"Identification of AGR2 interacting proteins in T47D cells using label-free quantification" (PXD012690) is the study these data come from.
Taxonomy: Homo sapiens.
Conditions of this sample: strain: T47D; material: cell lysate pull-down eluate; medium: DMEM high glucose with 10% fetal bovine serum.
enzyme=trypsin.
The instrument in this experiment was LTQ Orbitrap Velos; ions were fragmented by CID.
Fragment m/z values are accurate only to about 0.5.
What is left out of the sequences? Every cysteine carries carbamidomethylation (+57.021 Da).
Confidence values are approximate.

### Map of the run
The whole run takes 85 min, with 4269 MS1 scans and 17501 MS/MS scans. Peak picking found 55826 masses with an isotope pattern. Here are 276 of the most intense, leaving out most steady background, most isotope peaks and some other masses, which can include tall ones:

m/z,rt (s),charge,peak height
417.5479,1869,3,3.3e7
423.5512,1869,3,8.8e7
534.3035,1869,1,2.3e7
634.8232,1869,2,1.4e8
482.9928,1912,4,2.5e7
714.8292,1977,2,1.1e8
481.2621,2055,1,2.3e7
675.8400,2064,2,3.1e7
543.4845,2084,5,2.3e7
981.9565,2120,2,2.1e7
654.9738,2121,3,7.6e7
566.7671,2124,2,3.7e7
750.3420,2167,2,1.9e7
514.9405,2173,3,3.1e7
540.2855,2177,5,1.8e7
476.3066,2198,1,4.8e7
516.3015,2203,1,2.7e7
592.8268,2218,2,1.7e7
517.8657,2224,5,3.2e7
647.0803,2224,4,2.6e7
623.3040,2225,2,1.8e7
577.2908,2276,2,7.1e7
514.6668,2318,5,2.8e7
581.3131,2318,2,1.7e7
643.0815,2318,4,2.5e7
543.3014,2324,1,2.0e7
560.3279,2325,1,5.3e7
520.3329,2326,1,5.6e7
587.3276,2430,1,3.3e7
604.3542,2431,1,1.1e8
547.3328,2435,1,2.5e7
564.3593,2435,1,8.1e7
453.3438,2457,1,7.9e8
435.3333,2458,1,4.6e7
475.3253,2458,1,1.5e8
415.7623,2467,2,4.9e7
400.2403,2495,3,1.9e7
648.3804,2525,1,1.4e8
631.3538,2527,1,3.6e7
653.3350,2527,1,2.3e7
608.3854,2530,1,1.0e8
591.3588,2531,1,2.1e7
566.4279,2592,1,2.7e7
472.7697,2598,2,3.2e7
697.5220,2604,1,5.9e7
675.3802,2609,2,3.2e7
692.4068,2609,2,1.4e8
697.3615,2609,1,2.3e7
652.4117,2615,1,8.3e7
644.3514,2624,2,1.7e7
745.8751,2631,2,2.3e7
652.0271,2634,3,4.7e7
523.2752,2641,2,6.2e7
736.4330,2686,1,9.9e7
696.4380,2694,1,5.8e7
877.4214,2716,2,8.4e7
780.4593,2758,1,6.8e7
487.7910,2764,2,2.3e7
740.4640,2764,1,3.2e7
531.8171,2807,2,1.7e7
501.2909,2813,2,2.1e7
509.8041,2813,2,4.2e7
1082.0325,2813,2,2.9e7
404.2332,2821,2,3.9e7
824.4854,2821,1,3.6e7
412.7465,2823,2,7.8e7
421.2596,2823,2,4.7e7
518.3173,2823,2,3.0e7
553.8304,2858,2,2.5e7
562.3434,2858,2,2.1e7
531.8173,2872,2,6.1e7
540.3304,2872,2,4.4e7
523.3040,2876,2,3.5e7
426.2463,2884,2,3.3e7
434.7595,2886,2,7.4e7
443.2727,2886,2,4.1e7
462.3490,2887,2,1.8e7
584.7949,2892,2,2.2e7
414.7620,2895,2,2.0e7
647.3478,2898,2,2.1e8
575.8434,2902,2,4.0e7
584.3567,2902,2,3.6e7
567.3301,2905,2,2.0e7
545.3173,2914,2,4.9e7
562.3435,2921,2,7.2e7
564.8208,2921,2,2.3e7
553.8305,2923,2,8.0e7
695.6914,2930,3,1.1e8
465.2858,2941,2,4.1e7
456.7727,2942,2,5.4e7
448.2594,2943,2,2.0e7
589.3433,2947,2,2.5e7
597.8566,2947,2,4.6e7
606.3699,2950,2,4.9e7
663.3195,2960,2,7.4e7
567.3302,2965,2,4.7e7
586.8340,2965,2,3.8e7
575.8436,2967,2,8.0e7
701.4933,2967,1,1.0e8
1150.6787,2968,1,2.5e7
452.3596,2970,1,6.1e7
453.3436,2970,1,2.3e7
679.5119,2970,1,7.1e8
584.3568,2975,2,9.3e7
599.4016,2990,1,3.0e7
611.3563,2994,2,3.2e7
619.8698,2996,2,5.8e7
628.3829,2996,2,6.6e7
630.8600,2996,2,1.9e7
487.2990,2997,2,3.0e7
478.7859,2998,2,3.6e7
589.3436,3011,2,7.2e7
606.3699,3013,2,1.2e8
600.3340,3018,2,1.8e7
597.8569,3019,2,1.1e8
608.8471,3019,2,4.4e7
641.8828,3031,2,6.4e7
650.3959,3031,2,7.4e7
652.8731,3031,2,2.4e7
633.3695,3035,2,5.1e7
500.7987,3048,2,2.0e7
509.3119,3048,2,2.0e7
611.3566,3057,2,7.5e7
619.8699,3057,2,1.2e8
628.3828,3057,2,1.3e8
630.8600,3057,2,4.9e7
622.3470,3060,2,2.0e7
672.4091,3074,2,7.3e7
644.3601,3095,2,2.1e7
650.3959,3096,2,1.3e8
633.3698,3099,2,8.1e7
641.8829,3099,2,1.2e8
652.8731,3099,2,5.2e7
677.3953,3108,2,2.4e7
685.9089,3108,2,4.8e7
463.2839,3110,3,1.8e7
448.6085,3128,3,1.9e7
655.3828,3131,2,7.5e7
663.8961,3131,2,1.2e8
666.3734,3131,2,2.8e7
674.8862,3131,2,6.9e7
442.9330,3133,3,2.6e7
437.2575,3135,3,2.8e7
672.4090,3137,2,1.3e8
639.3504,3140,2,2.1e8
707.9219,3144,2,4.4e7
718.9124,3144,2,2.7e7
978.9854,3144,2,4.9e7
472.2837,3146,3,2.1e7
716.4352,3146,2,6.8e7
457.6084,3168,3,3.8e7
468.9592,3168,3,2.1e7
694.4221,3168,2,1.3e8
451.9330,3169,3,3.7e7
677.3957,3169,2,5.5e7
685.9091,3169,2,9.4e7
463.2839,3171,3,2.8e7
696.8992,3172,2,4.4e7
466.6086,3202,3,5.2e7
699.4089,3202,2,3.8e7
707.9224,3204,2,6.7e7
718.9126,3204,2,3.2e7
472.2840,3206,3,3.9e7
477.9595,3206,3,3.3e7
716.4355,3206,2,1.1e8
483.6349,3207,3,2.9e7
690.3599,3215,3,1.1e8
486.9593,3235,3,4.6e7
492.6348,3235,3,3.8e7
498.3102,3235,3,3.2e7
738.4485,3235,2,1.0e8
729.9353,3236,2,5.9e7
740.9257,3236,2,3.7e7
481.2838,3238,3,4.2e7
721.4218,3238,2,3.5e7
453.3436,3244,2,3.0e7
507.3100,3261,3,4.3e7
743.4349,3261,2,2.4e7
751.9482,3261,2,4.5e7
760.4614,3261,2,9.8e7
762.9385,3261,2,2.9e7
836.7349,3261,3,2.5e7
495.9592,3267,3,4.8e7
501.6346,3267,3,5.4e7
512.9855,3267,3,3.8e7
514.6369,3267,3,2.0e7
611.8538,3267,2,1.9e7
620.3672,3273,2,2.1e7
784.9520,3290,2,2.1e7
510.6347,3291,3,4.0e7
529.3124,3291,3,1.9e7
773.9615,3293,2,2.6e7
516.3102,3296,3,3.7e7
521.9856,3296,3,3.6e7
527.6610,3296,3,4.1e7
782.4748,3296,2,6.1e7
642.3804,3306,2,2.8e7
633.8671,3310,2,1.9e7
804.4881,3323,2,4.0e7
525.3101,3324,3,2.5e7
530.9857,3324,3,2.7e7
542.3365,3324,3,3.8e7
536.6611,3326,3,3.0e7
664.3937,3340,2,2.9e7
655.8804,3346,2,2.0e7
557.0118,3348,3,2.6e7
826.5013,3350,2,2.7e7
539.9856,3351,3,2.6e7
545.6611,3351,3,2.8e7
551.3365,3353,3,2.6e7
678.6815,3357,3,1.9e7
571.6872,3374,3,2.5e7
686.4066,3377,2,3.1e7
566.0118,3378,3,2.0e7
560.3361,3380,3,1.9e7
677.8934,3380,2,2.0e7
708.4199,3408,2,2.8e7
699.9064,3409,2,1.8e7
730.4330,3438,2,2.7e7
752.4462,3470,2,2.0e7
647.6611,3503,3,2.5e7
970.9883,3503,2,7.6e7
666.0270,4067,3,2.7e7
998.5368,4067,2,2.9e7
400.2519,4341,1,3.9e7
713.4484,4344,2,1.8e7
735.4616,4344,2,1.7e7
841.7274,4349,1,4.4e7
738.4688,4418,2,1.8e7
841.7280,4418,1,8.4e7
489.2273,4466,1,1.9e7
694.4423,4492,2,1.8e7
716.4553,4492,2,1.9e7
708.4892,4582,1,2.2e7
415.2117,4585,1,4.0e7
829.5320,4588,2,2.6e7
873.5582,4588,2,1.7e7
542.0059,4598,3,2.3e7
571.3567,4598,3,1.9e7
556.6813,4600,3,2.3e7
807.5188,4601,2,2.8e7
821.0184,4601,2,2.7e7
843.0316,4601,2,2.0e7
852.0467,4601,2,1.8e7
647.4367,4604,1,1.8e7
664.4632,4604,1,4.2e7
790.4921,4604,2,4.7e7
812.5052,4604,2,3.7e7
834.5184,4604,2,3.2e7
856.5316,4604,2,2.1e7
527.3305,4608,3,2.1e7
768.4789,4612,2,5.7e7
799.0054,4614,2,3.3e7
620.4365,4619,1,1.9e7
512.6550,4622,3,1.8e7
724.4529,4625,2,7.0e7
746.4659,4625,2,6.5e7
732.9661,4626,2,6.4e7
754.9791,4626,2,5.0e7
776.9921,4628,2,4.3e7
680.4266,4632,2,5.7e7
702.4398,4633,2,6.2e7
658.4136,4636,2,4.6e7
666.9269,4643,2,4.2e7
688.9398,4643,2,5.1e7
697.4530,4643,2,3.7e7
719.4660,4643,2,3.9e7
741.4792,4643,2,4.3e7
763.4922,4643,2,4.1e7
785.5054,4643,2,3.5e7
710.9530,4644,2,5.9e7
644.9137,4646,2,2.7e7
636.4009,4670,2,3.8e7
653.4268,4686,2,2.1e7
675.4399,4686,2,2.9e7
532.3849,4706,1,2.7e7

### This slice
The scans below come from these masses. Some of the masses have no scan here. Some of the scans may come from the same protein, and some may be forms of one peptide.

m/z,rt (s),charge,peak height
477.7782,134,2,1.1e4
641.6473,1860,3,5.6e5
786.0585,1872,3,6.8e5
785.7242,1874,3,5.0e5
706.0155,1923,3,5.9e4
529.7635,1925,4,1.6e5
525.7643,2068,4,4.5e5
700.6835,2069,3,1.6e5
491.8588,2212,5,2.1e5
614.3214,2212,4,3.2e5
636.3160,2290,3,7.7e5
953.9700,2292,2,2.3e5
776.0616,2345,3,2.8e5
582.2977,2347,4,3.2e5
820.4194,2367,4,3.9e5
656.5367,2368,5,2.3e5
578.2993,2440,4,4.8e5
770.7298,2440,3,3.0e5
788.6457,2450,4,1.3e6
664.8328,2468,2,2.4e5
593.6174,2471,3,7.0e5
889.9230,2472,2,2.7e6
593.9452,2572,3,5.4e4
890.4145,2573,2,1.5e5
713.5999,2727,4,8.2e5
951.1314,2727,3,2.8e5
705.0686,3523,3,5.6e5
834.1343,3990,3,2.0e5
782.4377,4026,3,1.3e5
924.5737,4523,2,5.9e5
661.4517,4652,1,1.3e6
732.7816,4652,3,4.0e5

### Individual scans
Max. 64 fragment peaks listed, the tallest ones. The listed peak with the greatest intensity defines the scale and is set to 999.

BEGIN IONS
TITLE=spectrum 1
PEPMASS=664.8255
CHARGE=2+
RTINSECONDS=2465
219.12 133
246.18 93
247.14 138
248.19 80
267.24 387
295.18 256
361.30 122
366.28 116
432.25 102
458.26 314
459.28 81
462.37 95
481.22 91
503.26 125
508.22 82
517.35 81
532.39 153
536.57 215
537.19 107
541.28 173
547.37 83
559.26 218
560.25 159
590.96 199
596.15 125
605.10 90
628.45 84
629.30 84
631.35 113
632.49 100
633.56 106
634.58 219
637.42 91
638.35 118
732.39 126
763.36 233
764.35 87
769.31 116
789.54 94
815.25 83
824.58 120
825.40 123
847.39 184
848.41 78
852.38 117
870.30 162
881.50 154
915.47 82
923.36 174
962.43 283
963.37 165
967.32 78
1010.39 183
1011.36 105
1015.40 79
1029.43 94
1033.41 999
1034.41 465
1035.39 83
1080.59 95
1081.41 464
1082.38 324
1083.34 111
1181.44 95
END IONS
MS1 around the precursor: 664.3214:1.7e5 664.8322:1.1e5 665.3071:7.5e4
What each peak is:
267.24 a(2)
295.18 b(2)
361.30 y(3)
366.28 b(3)
432.25 y(4)
481.22 b(4)
503.26 y(5)
517.35 y(10)(2+)
590.96 y(11)(2+)
596.15 b(5)
631.35 y(6)
732.39 y(7)
825.40 b(7)
847.39 y(8)
848.41 y(8) M+1
962.43 y(9)
963.37 y(9) M+1
967.32 b(9)
1015.40 y(10)-18
1033.41 y(10)
1034.41 y(10) M+1
1080.59 b(10)
1181.44 b(11)
Best candidate: FFADDTQAALTK at M+1 [highly likely]

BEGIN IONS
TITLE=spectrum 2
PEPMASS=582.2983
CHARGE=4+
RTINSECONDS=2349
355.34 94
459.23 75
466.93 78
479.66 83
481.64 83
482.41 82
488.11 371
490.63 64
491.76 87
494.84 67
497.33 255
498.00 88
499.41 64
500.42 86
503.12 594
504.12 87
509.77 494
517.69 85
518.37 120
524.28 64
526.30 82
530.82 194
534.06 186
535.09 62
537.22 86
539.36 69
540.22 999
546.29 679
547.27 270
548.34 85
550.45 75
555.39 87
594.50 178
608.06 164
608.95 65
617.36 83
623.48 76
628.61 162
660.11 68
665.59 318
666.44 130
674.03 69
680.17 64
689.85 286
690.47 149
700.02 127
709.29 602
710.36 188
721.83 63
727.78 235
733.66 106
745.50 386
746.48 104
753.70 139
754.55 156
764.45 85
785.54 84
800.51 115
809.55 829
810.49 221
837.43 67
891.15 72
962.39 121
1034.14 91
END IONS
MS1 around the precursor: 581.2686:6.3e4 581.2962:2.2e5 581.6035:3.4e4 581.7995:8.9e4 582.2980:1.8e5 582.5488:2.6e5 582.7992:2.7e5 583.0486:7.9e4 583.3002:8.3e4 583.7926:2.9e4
What each peak is:
355.34 y(6)(2+)
459.23 y(4)
499.41 y(8)(2+)
540.22 b(13)(3+)
546.29 y(5)
547.27 y(5) M+1
594.50 b(14)(3+)
608.06 b(10)(2+)
665.59 b(11)(2+)
709.29 y(6)
710.36 y(6) M+1
733.66 y(18)(3+)
745.50 b(12)(2+)
800.51 b(13)-18(2+)
809.55 b(13)(2+)
837.43 y(7)
891.15 b(14)(2+)
1034.14 b(17)(2+)
Best candidate: KPLM(ox)VIHHLEDCQYSQALK [almost certain]

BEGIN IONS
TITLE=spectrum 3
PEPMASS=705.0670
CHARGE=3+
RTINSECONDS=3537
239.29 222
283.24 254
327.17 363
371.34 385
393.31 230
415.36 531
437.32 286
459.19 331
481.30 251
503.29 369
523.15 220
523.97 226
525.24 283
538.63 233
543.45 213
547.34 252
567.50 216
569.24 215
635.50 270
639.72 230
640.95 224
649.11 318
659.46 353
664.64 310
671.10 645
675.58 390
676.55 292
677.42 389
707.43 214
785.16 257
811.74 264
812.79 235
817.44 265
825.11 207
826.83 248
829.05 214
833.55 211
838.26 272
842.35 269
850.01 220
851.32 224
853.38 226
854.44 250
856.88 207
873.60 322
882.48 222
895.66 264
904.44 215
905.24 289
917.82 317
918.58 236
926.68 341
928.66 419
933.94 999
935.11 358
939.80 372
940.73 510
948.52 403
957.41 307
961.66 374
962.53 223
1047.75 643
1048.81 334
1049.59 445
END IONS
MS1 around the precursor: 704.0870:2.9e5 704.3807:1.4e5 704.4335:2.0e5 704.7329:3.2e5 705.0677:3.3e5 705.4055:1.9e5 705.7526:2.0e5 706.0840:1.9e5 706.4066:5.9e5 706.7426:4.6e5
What each peak is: none
Best candidate: no reliable match

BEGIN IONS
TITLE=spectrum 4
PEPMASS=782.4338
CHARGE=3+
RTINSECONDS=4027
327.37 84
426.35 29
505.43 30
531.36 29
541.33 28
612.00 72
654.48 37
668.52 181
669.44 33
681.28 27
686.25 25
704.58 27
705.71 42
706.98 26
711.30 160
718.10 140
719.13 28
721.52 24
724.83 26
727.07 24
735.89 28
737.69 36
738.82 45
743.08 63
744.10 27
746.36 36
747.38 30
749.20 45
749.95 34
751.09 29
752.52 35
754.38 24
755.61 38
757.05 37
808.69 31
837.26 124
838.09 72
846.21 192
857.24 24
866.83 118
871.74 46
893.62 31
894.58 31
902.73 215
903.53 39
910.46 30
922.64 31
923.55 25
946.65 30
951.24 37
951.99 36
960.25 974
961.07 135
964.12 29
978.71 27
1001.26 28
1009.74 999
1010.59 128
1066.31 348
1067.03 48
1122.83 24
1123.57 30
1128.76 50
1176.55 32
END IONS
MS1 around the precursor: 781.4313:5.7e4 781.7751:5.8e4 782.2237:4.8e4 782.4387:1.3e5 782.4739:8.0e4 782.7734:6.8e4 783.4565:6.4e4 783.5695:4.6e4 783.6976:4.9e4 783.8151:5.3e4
What each peak is:
327.37 b(3)
426.35 b(4)
531.36 y(4)
541.33 b(5)
612.00 y(10)(2+)
654.48 b(6)
668.52 y(5) or y(11)(2+)
718.10 y(12)(2+)
893.62 b(8)-18
960.25 y(16)(2+)
1009.74 y(8)
1066.31 y(18)(2+)
Best candidate: VNIVDLQQ(deam)VINVDLIHIENR [less likely]; else VNIVDLQQVINVDLIHIEN(deam)R [less likely]; else VNIVDLQ(deam)QVINVDLIHIENR [less likely]; else VNIVDLQQVINVDLIHIENR at M+1 [less likely]

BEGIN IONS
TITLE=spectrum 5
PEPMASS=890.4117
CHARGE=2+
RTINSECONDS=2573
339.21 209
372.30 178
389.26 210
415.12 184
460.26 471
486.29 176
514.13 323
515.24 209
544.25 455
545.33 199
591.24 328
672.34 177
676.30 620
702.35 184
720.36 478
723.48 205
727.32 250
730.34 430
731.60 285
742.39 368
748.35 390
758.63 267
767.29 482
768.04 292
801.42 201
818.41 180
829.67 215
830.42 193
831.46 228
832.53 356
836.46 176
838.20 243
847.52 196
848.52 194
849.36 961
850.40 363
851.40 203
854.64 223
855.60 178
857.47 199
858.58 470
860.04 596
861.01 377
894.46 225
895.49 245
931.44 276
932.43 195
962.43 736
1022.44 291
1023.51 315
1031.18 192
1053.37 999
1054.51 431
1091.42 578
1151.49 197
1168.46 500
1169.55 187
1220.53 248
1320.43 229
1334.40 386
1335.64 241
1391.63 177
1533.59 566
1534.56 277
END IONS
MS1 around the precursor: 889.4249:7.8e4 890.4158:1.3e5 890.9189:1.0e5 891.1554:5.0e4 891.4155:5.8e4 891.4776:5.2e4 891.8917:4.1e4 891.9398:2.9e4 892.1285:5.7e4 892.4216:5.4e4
What each peak is:
389.26 y(3)
460.26 y(4)
591.24 y(5)
672.34 b(6)-17
702.35 y(6)-18
720.36 y(6)
767.29 y(13)(2+)
818.41 b(7)
849.36 y(7)
850.40 y(7) M+1
931.44 b(8)
932.43 b(8) M+1
962.43 y(8)
1091.42 y(9)
1220.53 y(10)
1320.43 b(11)
1334.40 y(11)
1391.63 b(12)
1533.59 y(13)
1534.56 y(13) M+1
Best candidate: VFAQNEEIQ(deam)EMAQNK [almost certain]

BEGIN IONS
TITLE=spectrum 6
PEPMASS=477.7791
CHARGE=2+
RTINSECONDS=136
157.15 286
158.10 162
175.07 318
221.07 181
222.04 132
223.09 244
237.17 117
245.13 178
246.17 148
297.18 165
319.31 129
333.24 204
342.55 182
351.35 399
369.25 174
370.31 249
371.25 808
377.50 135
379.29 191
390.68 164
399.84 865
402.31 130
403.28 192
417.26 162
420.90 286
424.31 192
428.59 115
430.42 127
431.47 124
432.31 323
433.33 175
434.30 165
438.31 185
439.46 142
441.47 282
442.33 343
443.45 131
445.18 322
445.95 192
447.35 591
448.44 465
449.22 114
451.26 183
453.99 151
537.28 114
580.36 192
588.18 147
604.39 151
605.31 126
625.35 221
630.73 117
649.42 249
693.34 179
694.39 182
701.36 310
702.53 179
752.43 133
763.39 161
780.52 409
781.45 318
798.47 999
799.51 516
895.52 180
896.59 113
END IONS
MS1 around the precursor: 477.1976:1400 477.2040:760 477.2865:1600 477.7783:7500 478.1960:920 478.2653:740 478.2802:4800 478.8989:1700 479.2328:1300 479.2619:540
What each peak is:
157.15 y(1)-18
175.07 y(1)
237.17 b(2)-17
245.13 y(2)-17
333.24 b(3)-18
351.35 b(3) or y(6)(2+)
399.84 y(7)(2+)
580.36 b(5)
604.39 y(5)
693.34 b(6)
701.36 y(6)
702.53 y(6) M+1
763.39 b(7)-17
780.52 b(7)
798.47 y(7)
799.51 y(7) M+1
Best candidate: RPPQTLSR [almost certain]

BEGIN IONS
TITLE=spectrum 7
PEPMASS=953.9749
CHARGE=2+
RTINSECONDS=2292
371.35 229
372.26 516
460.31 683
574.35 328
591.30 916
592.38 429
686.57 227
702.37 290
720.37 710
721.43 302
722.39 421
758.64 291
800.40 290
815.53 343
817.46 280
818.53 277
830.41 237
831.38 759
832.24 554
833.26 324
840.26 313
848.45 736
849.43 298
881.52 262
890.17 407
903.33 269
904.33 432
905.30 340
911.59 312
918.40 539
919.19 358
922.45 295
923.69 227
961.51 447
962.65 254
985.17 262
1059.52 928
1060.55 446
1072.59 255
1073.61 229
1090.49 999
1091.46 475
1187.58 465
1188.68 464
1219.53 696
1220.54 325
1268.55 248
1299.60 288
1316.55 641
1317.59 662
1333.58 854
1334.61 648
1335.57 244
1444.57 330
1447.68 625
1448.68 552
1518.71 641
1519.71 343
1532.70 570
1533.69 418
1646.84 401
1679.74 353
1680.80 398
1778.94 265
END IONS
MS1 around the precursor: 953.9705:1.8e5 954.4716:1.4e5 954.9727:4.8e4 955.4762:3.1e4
Compared with scan 5, the neutral mass is about 127.13 Da heavier. Shared peaks include that scan's y(4), y(5) and y(6). Moved by the same mass: that scan's b(11) to 1447.68 (b(12) here), b(12) to 1518.71 (b(13) here).
What each peak is:
460.31 y(4)
574.35 b(5)
591.30 y(5)
592.38 y(5) M+1
702.37 y(6)-18
720.37 y(6)
721.43 y(6) M+1
800.40 b(7)-17
817.46 b(7)
830.41 y(7)-18
848.45 y(7)
849.43 y(7) M+1
890.17 y(15)(2+)
961.51 y(8)
962.65 y(8) M+1
1059.52 b(9)
1060.55 b(9) M+1
1072.59 y(9)-18
1090.49 y(9)
1091.46 y(9) M+1
1187.58 b(10)
1219.53 y(10)
1220.54 y(10) M+1
1299.60 b(11)-17
1316.55 b(11)
1317.59 b(11) M+1
1333.58 y(11)
1334.61 y(11) M+1
1447.68 b(12)
1448.68 b(12) M+1
1518.71 b(13)
1519.71 b(13) M+1
1532.70 y(13)
1533.69 y(13) M+1
1646.84 b(14)
1679.74 y(14)
1680.80 y(14) M+1
1778.94 y(15)
Best candidate: KVFAQNEEIQEMAQNK [almost certain]

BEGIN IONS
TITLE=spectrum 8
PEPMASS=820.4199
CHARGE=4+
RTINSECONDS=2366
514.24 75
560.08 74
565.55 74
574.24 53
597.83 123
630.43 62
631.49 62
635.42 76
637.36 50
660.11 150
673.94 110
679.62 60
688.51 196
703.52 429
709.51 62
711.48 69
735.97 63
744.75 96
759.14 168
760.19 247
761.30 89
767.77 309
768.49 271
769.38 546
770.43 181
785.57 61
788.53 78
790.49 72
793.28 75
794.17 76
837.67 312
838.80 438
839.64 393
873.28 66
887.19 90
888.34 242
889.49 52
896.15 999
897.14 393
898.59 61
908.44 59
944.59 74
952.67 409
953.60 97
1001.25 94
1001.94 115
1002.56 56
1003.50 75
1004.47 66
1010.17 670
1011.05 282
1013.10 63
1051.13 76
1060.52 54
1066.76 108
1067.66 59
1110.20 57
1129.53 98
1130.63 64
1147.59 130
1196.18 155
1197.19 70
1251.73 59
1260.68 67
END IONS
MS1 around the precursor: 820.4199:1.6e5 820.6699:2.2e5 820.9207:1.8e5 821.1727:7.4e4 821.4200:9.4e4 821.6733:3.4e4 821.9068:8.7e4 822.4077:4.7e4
What each peak is:
514.24 y(5)
597.83 y(18)(3+)
673.94 y(20)(3+)
688.51 b(12)(2+)
703.52 y(14)(2+)
744.75 b(13)(2+)
760.19 b(6)
761.30 b(6) M+1
767.77 y(15)(2+)
769.38 y(8)
770.43 y(8) M+1
837.67 b(15)(2+) or b(23)(3+)
838.80 y(17)(2+)
888.34 b(7)
889.49 b(7) M+1
896.15 y(18)(2+)
952.67 y(19)(2+)
1003.50 b(8)
1010.17 y(20)(2+)
1060.52 b(9)
1066.76 y(21)(2+)
1110.20 y(22)(2+)
1129.53 b(10)-18 or y(23)-18(2+)
1147.59 b(10)
1196.18 y(24)(2+)
Best candidate: KIYQNIQDGSLDLNAAESGVQHKPSAPQGGR [almost certain]

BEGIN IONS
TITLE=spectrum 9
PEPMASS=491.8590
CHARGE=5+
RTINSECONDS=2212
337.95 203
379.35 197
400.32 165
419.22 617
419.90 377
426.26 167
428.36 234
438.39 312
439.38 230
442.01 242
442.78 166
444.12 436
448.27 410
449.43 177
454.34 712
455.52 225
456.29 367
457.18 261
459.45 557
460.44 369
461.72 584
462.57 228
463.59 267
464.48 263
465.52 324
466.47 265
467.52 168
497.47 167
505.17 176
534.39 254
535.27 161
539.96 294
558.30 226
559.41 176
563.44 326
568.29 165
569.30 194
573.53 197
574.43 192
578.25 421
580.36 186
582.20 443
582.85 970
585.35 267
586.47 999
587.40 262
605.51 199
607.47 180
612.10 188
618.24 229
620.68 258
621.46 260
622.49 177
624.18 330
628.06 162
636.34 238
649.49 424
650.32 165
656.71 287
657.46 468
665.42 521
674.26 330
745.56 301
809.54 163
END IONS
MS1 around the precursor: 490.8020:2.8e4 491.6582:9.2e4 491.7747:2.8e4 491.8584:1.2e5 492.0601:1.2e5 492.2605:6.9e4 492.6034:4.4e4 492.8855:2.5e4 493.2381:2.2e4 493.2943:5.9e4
What each peak is:
444.12 b(11)(3+)
459.45 y(4)
585.35 b(5)
586.47 y(14)(3+)
624.18 y(15)(3+)
665.42 b(11)(2+)
674.26 y(6)
745.56 b(12)(2+)
809.54 b(13)(2+)
Best candidate: KPLM(ox)VIHHLEDCQYSQALKK at M+1 [almost certain]

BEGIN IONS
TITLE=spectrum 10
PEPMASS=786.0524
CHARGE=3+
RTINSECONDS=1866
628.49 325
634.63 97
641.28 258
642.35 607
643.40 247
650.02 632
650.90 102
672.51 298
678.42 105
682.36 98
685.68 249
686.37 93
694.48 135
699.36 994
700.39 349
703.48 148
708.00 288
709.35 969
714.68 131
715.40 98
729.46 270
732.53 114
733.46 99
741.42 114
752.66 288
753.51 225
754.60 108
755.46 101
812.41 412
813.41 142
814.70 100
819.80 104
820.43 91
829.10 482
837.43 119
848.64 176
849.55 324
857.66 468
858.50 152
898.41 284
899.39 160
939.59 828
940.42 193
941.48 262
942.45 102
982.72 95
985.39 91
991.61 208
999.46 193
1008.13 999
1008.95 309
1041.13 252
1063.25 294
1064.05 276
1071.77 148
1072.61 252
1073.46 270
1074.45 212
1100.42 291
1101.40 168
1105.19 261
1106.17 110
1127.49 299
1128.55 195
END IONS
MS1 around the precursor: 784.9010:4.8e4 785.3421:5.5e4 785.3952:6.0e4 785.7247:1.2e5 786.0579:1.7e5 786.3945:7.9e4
What each peak is:
628.49 y(12)(2+)
641.28 b(5)
642.35 y(6)
682.36 y(7)-17
699.36 y(7)
700.39 y(7) M+1
708.00 b(12)(2+)
729.46 y(14)(2+)
812.41 y(8)
813.41 y(8) M+1
829.10 b(14)(2+)
857.66 b(15)(2+) or y(16)(2+)
898.41 b(7)
899.39 b(7) M+1
939.59 y(17)(2+)
941.48 y(9)
942.45 y(9) M+1
985.39 b(8)
991.61 b(18)(2+)
1008.13 y(18)(2+)
1041.13 b(19)(2+)
1100.42 b(9)
1101.40 b(9) M+1
1105.19 b(20)(2+)
1127.49 y(11)
Best candidate: VLQHYQESDKGEELGPGNVQK at M+1 [highly likely]

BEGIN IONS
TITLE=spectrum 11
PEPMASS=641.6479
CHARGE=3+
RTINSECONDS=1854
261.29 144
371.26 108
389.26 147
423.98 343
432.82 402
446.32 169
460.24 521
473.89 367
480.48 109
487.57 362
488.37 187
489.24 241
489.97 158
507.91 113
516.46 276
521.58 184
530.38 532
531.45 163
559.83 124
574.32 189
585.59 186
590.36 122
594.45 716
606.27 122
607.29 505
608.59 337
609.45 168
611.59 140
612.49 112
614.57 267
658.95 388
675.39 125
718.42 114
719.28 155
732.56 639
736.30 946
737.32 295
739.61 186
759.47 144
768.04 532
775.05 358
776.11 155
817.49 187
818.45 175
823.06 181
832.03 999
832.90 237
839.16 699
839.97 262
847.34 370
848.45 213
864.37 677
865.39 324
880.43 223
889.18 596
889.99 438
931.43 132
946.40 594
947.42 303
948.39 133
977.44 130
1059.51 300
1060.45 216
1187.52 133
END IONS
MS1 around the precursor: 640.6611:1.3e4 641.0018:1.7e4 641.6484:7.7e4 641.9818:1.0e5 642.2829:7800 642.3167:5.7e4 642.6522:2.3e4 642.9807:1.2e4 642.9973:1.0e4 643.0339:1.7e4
Compared with scan 7, this peptide measures about 15.99 Da heavier. The peaks in common include scan 7's b(5), b(7), b(9), b(10) and y(4). Moved by the same mass: that scan's y(5) to 607.29, y(6) to 736.30, y(7) to 864.37, y(8) to 977.44.
What each peak is:
371.26 y(3)-18
389.26 y(3)
432.82 y(7)(2+)
446.32 b(4)
460.24 y(4)
473.89 b(8)(2+)
489.24 y(8)(2+)
530.38 b(9)(2+)
574.32 b(5)
594.45 b(10)(2+)
607.29 y(5)
658.95 b(11)(2+)
675.39 y(11)(2+)
719.28 y(6)-17
732.56 b(12)(2+)
736.30 y(6)
737.32 y(6) M+1
739.61 y(12)(2+)
768.04 b(13)(2+)
775.05 y(13)(2+)
817.49 b(7)
823.06 b(14)-18(2+)
832.03 b(14)(2+)
864.37 y(7)
865.39 y(7) M+1
889.18 b(15)(2+)
946.40 b(8)
947.42 b(8) M+1
977.44 y(8)
1059.51 b(9)
1060.45 b(9) M+1
1187.52 b(10)
Best candidate: KVFAQNEEIQEM(ox)AQNK [almost certain]

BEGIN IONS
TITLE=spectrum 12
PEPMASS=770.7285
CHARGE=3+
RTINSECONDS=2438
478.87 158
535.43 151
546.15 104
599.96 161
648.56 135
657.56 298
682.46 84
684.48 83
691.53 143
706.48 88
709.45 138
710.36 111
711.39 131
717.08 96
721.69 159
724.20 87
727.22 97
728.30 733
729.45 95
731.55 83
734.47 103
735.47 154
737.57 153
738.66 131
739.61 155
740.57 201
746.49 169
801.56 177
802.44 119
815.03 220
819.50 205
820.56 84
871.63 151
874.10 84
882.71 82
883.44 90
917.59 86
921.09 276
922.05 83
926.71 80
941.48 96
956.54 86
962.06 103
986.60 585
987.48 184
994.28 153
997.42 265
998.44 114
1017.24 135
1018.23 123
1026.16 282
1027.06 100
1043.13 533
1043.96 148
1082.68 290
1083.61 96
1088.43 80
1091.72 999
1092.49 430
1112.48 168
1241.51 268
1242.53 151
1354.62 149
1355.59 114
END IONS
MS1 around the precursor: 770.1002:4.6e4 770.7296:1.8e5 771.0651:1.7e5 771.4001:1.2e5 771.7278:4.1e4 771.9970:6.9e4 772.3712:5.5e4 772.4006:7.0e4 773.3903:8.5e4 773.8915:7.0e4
Against scan 2, the neutral mass is about 16.00 Da lighter. Recurring here: scan 2's y(5) and y(6). Moved by the same mass, divided by the ion's charge: scan 2's b(10)(2+) to 599.96, b(11)(2+) to 657.56, b(17)(2+) to 1026.16.
What each peak is:
478.87 b(8)(2+)
535.43 b(9)(2+)
546.15 y(5)
599.96 b(10)(2+)
657.56 b(11)(2+)
682.46 b(6)
709.45 y(6)
728.30 y(18)(3+) or b(12)-18(2+)
737.57 b(12)(2+) or y(12)-18(2+)
746.49 y(12)(2+)
801.56 b(13)(2+) or b(7)-18
815.03 y(13)(2+)
819.50 b(7)
820.56 b(7) M+1
871.63 y(14)(2+)
921.09 y(15)(2+)
926.71 b(15)(2+)
956.54 b(8)
986.60 y(16)(2+)
997.42 y(8)
998.44 y(8) M+1
1026.16 b(17)(2+)
1043.13 y(17)(2+)
1082.68 b(18)(2+) or y(18)-18(2+)
1091.72 y(18)(2+)
1112.48 y(9)
1241.51 y(10)
1242.53 y(10) M+1
1354.62 y(11)
1355.59 y(11) M+1
Best candidate: KPLMVIHHLEDCQYSQALK [almost certain]

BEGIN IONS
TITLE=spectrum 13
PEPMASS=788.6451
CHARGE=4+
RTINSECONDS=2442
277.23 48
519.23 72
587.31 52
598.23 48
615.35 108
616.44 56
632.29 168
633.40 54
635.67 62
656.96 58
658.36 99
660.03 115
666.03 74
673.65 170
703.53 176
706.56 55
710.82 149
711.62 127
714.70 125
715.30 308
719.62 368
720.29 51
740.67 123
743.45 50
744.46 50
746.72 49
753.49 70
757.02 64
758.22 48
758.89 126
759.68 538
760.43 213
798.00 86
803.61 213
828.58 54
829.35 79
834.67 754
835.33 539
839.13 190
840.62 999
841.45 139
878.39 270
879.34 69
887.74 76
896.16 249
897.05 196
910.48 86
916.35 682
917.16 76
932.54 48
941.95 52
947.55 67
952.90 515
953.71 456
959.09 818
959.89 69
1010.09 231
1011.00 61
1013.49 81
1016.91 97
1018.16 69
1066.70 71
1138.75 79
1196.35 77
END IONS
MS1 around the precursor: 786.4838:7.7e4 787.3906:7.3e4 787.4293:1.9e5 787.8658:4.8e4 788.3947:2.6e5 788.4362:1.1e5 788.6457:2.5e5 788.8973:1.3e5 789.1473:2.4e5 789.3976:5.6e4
What each peak is:
277.23 b(2)
519.23 b(4)
615.35 b(5)-17
616.44 b(5)-17 M+1
632.29 b(5)
633.40 b(5) M+1
660.03 y(13)(2+)
673.65 y(20)(3+)
703.53 y(14)(2+)
740.67 y(22)(3+)
758.89 y(15)-18(2+)
759.68 y(23)(3+)
760.43 b(6)
798.00 y(24)(3+)
803.61 y(16)(2+)
839.13 y(17)(2+)
840.62 y(25)(3+)
878.39 y(26)(3+)
896.16 y(18)(2+)
916.35 y(27)(3+)
932.54 b(8)
952.90 y(19)(2+)
959.09 y(28)(3+)
1010.09 y(20)(2+)
1013.49 y(29)(3+)
1066.70 y(21)(2+)
1138.75 y(23)(2+)
1196.35 y(24)(2+)
Best candidate: IYQNIQDGSLDLNAAESGVQHKPSAPQGGR at M+1 [highly likely]

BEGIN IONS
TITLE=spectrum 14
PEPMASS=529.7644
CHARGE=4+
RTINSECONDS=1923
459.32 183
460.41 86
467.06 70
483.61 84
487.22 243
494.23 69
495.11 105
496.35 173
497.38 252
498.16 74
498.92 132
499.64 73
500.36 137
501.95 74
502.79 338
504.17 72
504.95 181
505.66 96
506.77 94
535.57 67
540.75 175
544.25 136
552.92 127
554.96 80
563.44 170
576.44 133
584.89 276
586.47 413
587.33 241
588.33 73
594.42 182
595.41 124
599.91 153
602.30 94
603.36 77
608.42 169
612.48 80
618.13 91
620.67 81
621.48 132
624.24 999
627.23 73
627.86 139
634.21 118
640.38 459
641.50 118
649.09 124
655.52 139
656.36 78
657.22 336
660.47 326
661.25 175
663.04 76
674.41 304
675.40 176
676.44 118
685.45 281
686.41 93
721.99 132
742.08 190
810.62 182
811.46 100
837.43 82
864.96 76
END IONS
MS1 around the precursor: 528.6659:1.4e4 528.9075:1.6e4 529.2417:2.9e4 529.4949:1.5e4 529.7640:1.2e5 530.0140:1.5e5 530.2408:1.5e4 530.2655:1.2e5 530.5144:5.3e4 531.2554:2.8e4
What each peak is:
459.32 y(4)
496.35 b(8)(2+)
497.38 b(4)
563.44 y(9)(2+)
576.44 b(9)(2+)
586.47 y(14)(3+)
624.24 y(15)(3+)
634.21 b(5)
640.38 b(10)(2+)
657.22 y(16)(3+)
674.41 y(6)
675.40 y(6) M+1
685.45 y(11)(2+)
721.99 b(11)(2+)
742.08 y(12)(2+)
810.62 y(13)(2+)
837.43 y(7)
864.96 b(14)(2+)
Best candidate: M(ox)VIHHLEDCQYSQALKK [almost certain]

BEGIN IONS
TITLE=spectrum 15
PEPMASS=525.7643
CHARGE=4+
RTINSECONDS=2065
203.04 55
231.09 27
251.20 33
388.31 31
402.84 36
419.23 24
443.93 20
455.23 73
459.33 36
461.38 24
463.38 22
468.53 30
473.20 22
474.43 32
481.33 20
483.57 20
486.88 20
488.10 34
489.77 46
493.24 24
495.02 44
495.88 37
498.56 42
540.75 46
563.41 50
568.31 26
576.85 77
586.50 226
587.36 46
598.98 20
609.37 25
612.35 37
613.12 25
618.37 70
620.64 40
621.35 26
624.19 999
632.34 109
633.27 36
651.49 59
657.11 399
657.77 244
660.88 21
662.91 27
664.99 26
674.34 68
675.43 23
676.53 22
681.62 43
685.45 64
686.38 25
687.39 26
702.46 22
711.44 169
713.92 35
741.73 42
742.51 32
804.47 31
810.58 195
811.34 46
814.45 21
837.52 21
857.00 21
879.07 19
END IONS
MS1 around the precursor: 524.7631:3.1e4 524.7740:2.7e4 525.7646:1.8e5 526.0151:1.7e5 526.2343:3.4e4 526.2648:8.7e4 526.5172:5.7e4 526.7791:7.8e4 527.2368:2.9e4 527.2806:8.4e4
Compared with scan 14, this peptide measures about 16.00 Da lighter. Shared peaks include scan 14's y(4), y(6), y(7), y(13)(2+), y(14)(3+), y(15)(3+) and y(16)(3+). Moved by the same mass, divided by the ion's charge: that scan's b(4) to 481.33, b(5) to 618.37, b(10)(2+) to 632.34.
What each peak is:
231.09 b(2)
388.31 y(3)
459.33 y(4)
481.33 b(4)
586.50 y(14)(3+)
618.37 b(5)
624.19 y(15)(3+)
632.34 b(10)(2+)
657.11 y(16)(3+)
674.34 y(6)
675.43 y(6) M+1
810.58 y(13)(2+)
837.52 y(7)
Best candidate: MVIHHLEDCQYSQALKK [almost certain]

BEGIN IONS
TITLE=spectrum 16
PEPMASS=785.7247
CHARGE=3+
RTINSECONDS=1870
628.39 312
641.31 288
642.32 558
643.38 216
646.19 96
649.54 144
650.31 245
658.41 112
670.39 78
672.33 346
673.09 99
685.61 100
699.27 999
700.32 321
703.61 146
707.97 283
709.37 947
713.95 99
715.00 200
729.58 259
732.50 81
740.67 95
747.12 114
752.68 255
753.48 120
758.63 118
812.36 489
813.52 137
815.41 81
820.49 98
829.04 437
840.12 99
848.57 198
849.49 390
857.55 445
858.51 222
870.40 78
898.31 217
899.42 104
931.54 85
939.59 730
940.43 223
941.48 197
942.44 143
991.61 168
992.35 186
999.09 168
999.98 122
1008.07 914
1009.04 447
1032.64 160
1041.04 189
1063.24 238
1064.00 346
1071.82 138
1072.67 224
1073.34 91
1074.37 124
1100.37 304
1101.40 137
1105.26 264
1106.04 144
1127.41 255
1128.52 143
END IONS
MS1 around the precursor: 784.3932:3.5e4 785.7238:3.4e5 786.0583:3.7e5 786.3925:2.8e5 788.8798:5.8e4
What each peak is:
628.39 y(12)(2+)
641.31 b(5)
642.32 y(6)
672.33 y(18)(3+)
699.27 y(7)
700.32 y(7) M+1
707.97 b(12)(2+)
812.36 y(8)
813.52 y(8) M+1
829.04 b(14)(2+)
857.55 b(15)(2+)
870.40 a(7)
898.31 b(7)
899.42 b(7) M+1
939.59 y(17)(2+)
991.61 b(18)(2+)
1008.07 y(18)(2+)
1041.04 b(19)(2+)
1071.82 y(19)(2+)
1100.37 b(9)
1101.40 b(9) M+1
1127.41 y(11)
Best candidate: VLQHYQESDKGEELGPGNVQK [almost certain]

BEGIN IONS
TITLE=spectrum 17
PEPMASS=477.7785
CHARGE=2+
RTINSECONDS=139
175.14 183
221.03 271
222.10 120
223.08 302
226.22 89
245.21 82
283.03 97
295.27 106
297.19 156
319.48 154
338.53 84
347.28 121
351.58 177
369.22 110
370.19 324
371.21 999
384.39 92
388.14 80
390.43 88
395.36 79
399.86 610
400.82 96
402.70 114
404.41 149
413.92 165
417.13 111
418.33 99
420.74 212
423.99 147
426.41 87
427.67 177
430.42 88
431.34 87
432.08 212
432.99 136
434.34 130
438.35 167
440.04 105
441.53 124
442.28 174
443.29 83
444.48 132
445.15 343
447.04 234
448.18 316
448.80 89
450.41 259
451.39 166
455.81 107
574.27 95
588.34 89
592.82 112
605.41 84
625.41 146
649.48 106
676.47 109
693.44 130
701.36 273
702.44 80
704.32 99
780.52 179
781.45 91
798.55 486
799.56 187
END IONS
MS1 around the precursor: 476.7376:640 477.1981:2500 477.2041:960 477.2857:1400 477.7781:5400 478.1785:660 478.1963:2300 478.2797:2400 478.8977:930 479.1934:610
The same precursor as scan 6 and at about the same time. Recurring here: scan 6's b(6), b(7), y(1), y(7) and y(7)(2+).
What each peak is:
175.14 y(1)
226.22 a(2)
245.21 y(2)-17
399.86 y(7)(2+)
676.47 b(6)-17
693.44 b(6)
780.52 b(7)
798.55 y(7)
799.56 y(7) M+1
Best candidate: RPPQTLSR [highly likely]

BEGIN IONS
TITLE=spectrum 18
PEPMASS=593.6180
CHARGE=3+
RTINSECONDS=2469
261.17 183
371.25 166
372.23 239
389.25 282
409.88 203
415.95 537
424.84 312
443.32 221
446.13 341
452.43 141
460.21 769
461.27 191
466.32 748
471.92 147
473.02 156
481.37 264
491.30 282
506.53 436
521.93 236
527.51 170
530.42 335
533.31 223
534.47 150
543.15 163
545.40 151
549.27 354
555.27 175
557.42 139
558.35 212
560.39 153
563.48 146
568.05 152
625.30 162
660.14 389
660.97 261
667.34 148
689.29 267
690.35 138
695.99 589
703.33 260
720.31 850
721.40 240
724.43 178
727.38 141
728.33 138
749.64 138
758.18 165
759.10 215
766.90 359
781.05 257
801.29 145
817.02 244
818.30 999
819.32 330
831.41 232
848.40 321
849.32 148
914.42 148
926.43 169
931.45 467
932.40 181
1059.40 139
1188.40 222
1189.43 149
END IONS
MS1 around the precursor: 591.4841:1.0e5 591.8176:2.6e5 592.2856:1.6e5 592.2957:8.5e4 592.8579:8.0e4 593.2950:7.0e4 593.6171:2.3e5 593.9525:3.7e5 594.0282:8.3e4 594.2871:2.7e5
Compared with scan 5, this peptide measures about 0.98 Da lighter. Recurring here: scan 5's b(7), b(8), y(3), y(4), y(6) and y(13)(2+).
What each peak is:
261.17 y(2)
389.25 y(3)
409.88 b(7)(2+)
424.84 y(7)(2+)
446.13 b(4)
460.21 y(4)
461.27 y(4) M+1
466.32 b(8)(2+)
481.37 y(8)(2+)
530.42 b(9)(2+)
560.39 b(5)
660.14 b(11)(2+)
667.34 y(11)(2+)
689.29 b(6)
690.35 b(6) M+1
695.99 b(12)(2+)
703.33 y(6)-17
720.31 y(6)
721.40 y(6) M+1
766.90 y(13)(2+)
817.02 b(14)(2+)
818.30 b(7)
819.32 b(7) M+1
848.40 y(7)
849.32 y(7) M+1
931.45 b(8)
932.40 b(8) M+1
1059.40 b(9)
Best candidate: VFAQNEEIQEMAQNK [almost certain]

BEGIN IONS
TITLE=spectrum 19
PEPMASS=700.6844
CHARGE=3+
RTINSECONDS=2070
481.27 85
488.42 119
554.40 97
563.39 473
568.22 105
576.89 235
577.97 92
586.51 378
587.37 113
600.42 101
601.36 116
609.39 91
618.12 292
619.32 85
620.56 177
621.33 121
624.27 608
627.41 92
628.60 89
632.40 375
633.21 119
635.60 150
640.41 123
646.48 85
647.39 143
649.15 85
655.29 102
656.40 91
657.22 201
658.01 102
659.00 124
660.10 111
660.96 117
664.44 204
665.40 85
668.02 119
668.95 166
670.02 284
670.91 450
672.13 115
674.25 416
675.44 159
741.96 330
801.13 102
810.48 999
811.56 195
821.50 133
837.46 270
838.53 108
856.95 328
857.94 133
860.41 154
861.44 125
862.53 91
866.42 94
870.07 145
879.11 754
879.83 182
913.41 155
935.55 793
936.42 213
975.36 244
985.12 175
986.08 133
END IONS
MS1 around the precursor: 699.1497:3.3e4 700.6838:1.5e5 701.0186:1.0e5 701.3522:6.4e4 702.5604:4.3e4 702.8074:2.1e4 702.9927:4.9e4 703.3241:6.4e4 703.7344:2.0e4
Same neutral mass as scan 15, in a different charge state and at about the same time. Recurring here: scan 15's b(4), b(5), b(10)(2+), y(6), y(7), y(13)(2+) and y(14)(3+).
What each peak is:
481.27 b(4)
488.42 b(8)(2+)
563.39 y(9)(2+)
568.22 b(9)(2+)
586.51 y(14)(3+)
618.12 b(5)
619.32 b(5) M+1
632.40 b(10)(2+)
674.25 y(6)
675.44 y(6) M+1
741.96 y(12)(2+)
810.48 y(13)(2+)
821.50 b(13)(2+)
837.46 y(7)
838.53 y(7) M+1
856.95 b(14)(2+)
860.41 b(7)
879.11 y(14)(2+)
913.41 b(15)(2+)
935.55 y(15)(2+)
975.36 b(8)
985.12 y(16)(2+)
Best candidate: MVIHHLEDCQYSQALKK [almost certain]

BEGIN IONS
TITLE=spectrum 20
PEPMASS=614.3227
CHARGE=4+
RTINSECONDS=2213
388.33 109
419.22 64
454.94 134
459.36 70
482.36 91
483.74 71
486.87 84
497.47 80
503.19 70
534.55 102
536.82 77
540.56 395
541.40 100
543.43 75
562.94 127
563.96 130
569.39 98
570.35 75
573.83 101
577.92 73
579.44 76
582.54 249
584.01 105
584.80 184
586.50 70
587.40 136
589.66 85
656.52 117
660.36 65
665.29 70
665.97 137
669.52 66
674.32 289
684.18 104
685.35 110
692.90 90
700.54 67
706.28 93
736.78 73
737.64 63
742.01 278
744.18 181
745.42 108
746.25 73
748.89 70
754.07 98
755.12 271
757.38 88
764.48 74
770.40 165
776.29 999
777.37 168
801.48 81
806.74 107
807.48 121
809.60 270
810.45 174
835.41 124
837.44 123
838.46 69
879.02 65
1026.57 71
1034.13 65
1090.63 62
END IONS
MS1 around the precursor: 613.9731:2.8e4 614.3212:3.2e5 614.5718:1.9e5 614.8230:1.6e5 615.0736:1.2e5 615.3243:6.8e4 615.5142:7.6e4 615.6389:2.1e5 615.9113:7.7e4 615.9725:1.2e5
Compared with scan 2, this peptide measures about 128.10 Da heavier. Recurring here: that scan's b(11)(2+), b(13)(2+) and b(17)(2+). Shifted by that mass, divided by the ion's charge: scan 2's y(4) to 587.40 (y(5) here), y(5) to 674.32 (y(6) here), y(6) to 837.44 (y(7) here), y(6)(2+) to 419.22 (y(7)(2+) here), y(18)(3+) to 776.29 (y(19)(3+) here).
What each peak is:
388.33 y(3)
419.22 y(7)(2+)
459.36 y(4)
486.87 b(8)(2+)
543.43 b(9)(2+)
569.39 y(5)-18
587.40 y(5)
665.29 b(11)(2+)
674.32 y(6)
685.35 y(11)(2+)
706.28 y(17)(3+)
742.01 y(12)(2+)
776.29 y(19)(3+)
807.48 a(7)
809.60 b(13)(2+)
835.41 b(7)
837.44 y(7)
838.46 y(7) M+1
879.02 y(14)(2+)
1034.13 b(17)(2+)
1090.63 b(18)(2+)
Best candidate: KPLM(ox)VIHHLEDCQYSQALKK [almost certain]

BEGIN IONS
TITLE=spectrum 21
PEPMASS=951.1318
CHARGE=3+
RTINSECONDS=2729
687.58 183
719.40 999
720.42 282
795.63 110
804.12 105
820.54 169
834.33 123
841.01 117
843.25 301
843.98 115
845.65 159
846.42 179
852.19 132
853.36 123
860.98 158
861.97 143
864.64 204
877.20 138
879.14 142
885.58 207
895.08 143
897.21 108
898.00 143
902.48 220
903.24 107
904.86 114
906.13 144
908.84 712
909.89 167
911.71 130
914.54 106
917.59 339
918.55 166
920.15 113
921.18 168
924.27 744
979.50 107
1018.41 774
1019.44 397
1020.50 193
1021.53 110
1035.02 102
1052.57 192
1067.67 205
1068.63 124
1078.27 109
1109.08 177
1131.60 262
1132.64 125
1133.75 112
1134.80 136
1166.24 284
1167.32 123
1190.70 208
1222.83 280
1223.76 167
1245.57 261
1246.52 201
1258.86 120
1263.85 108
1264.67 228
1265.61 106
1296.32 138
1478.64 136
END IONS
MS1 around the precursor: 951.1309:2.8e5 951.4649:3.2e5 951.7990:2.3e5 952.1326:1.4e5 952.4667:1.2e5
What each peak is:
687.58 y(12)(2+)
719.40 y(6)
720.42 y(6) M+1
795.63 y(14)(2+)
804.12 b(13)(2+)
834.33 y(7)
860.98 b(14)(2+) or b(22)(3+)
908.84 b(15)-18(2+) or b(15)-17(2+)
917.59 b(15)(2+)
1018.41 y(9)
1019.44 y(9) M+1
1052.57 y(18)(2+)
1109.08 y(19)(2+)
1131.60 y(10)
1132.64 y(10) M+1
1166.24 y(20)(2+)
1222.83 y(21)(2+)
1245.57 y(11)
1246.52 y(11) M+1
1296.32 y(22)(2+)
1478.64 b(12)
Best candidate: FIM(ox)LNLM(ox)HETTDKNLSPDGQYVPR [almost certain]

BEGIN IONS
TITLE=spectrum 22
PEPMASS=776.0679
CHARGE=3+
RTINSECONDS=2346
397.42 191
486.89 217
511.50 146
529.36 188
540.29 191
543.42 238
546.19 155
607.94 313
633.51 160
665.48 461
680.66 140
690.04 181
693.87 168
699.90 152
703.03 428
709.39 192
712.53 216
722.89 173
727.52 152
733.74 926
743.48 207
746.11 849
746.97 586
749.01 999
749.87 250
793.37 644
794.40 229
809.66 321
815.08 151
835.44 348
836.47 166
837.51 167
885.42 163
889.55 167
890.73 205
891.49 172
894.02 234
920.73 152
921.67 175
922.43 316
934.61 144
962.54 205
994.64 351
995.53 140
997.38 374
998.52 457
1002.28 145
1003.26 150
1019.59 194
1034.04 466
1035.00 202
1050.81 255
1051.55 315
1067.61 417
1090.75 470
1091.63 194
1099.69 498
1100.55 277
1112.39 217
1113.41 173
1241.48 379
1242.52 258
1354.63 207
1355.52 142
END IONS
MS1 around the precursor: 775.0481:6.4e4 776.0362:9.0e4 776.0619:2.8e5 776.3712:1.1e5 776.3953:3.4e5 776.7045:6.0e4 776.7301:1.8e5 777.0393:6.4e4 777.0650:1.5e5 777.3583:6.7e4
The same neutral mass as scan 2, at another charge and at about the same time. The peaks in common include that scan's b(11)(2+), b(13)(2+), b(14)(2+), b(17)(2+), y(5), y(6), y(7) and y(18)(3+).
What each peak is:
486.89 b(8)(2+)
543.42 b(9)(2+)
546.19 y(5)
607.94 b(10)(2+)
665.48 b(11)(2+)
709.39 y(6)
727.52 b(18)(3+) or y(18)-18(3+)
733.74 y(18)(3+)
809.66 b(13)(2+)
815.08 y(13)(2+)
835.44 b(7)
836.47 b(7) M+1
837.51 y(7)
890.73 b(14)(2+)
934.61 b(15)(2+)
994.64 y(16)(2+)
997.38 y(8)
998.52 b(16)(2+)
1034.04 b(17)(2+)
1090.75 b(18)(2+)
1099.69 y(18)(2+)
1112.39 y(9)
1113.41 y(9) M+1
1241.48 y(10)
1242.52 y(10) M+1
1354.63 y(11)
1355.52 y(11) M+1
Best candidate: KPLM(ox)VIHHLEDCQYSQALK [highly likely]

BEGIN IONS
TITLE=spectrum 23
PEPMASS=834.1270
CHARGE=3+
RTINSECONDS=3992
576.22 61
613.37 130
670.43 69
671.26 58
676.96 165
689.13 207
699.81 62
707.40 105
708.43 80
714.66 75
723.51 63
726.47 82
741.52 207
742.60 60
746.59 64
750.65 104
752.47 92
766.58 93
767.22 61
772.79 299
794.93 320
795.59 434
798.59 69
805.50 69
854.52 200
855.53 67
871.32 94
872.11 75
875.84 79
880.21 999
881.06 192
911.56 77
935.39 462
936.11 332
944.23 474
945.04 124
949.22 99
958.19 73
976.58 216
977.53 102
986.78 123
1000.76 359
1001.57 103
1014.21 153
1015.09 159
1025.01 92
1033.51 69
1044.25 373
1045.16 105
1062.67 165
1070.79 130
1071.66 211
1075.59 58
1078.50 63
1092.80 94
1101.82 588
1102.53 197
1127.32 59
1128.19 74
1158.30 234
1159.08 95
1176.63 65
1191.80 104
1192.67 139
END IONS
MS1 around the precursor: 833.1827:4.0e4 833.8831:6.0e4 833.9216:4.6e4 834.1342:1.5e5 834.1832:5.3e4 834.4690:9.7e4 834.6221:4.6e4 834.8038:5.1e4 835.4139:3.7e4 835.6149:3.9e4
What each peak is:
613.37 y(5) or b(6)
689.13 y(12)(2+)
723.51 b(7)-18
726.47 y(6)
741.52 b(7)
742.60 b(7) M+1
746.59 y(13)(2+)
772.79 y(21)(3+)
794.93 y(14)(2+)
854.52 b(8)
855.53 b(8) M+1
880.21 y(16)(2+)
911.56 b(9)
944.23 y(17)(2+) or b(18)(2+)
976.58 y(8)
977.53 y(8) M+1
1000.76 y(18)(2+)
1044.25 y(19)(2+)
1075.59 y(9)
1101.82 y(20)(2+)
1158.30 y(21)(2+)
1176.63 y(10)
1192.67 b(12)-18
Best candidate: ALLDSLQLGPDSLTVHLIHEVTK at M+1 [highly likely]

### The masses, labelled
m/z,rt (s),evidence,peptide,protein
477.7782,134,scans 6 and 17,RPPQTLSR,AGR3
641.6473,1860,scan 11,KVFAQNEEIQEM(ox)AQNK,AGR3
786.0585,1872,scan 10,VLQHYQESDKGEELGPGNVQK at M+1,MTCH2
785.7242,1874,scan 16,VLQHYQESDKGEELGPGNVQK,MTCH2
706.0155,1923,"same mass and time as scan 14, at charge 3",M(ox)VIHHLEDCQYSQALKK,AGR3
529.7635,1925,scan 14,M(ox)VIHHLEDCQYSQALKK,AGR3
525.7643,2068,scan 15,MVIHHLEDCQYSQALKK,AGR3
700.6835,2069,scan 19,MVIHHLEDCQYSQALKK,AGR3
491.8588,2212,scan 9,KPLM(ox)VIHHLEDCQYSQALKK at M+1,AGR3
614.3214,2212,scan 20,KPLM(ox)VIHHLEDCQYSQALKK,AGR3
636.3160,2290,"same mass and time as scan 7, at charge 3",KVFAQNEEIQEMAQNK,AGR3
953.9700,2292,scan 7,KVFAQNEEIQEMAQNK,AGR3
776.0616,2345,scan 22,KPLM(ox)VIHHLEDCQYSQALK,AGR3
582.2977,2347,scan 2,KPLM(ox)VIHHLEDCQYSQALK,AGR3
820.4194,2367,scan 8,KIYQNIQDGSLDLNAAESGVQHKPSAPQGGR,RAB14
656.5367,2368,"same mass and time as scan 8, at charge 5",KIYQNIQDGSLDLNAAESGVQHKPSAPQGGR,RAB14
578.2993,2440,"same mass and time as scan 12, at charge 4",KPLMVIHHLEDCQYSQALK,AGR3
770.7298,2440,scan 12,KPLMVIHHLEDCQYSQALK,AGR3
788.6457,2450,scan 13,IYQNIQDGSLDLNAAESGVQHKPSAPQGGR at M+1,RAB14
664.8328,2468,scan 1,FFADDTQAALTK at M+1,UFL1
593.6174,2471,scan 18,VFAQNEEIQEMAQNK,AGR3
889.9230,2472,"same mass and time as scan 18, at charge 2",VFAQNEEIQEMAQNK,AGR3
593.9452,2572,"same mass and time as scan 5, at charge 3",VFAQNEEIQ(deam)EMAQNK,AGR3
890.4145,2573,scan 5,VFAQNEEIQ(deam)EMAQNK,AGR3
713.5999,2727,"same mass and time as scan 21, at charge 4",FIM(ox)LNLM(ox)HETTDKNLSPDGQYVPR,AGR3
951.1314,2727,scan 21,FIM(ox)LNLM(ox)HETTDKNLSPDGQYVPR,AGR3
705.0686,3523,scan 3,unlabelled,-
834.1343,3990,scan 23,ALLDSLQLGPDSLTVHLIHEVTK at M+1,GANAB
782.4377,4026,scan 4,VNIVDLQQ(deam)VINVDLIHIENR (only a guess),"UFL1, if the peptide is right"
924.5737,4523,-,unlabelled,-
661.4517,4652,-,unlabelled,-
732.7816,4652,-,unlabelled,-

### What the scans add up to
- Scans 2, 5, 6, 7, 9, 11, 12, 14, 15, 17, 18, 19, 20, 21 and 22: 7 peptides of Anterior gradient protein 3 (AGR3, Q8TD06). These scans cover residues 29-36 and 60-118 of its 166 residues.
- Scans 8 and 13: 2 peptides of Ras-related protein Rab-14 (RAB14, P61106). These scans cover residues 171-201 of its 215 residues.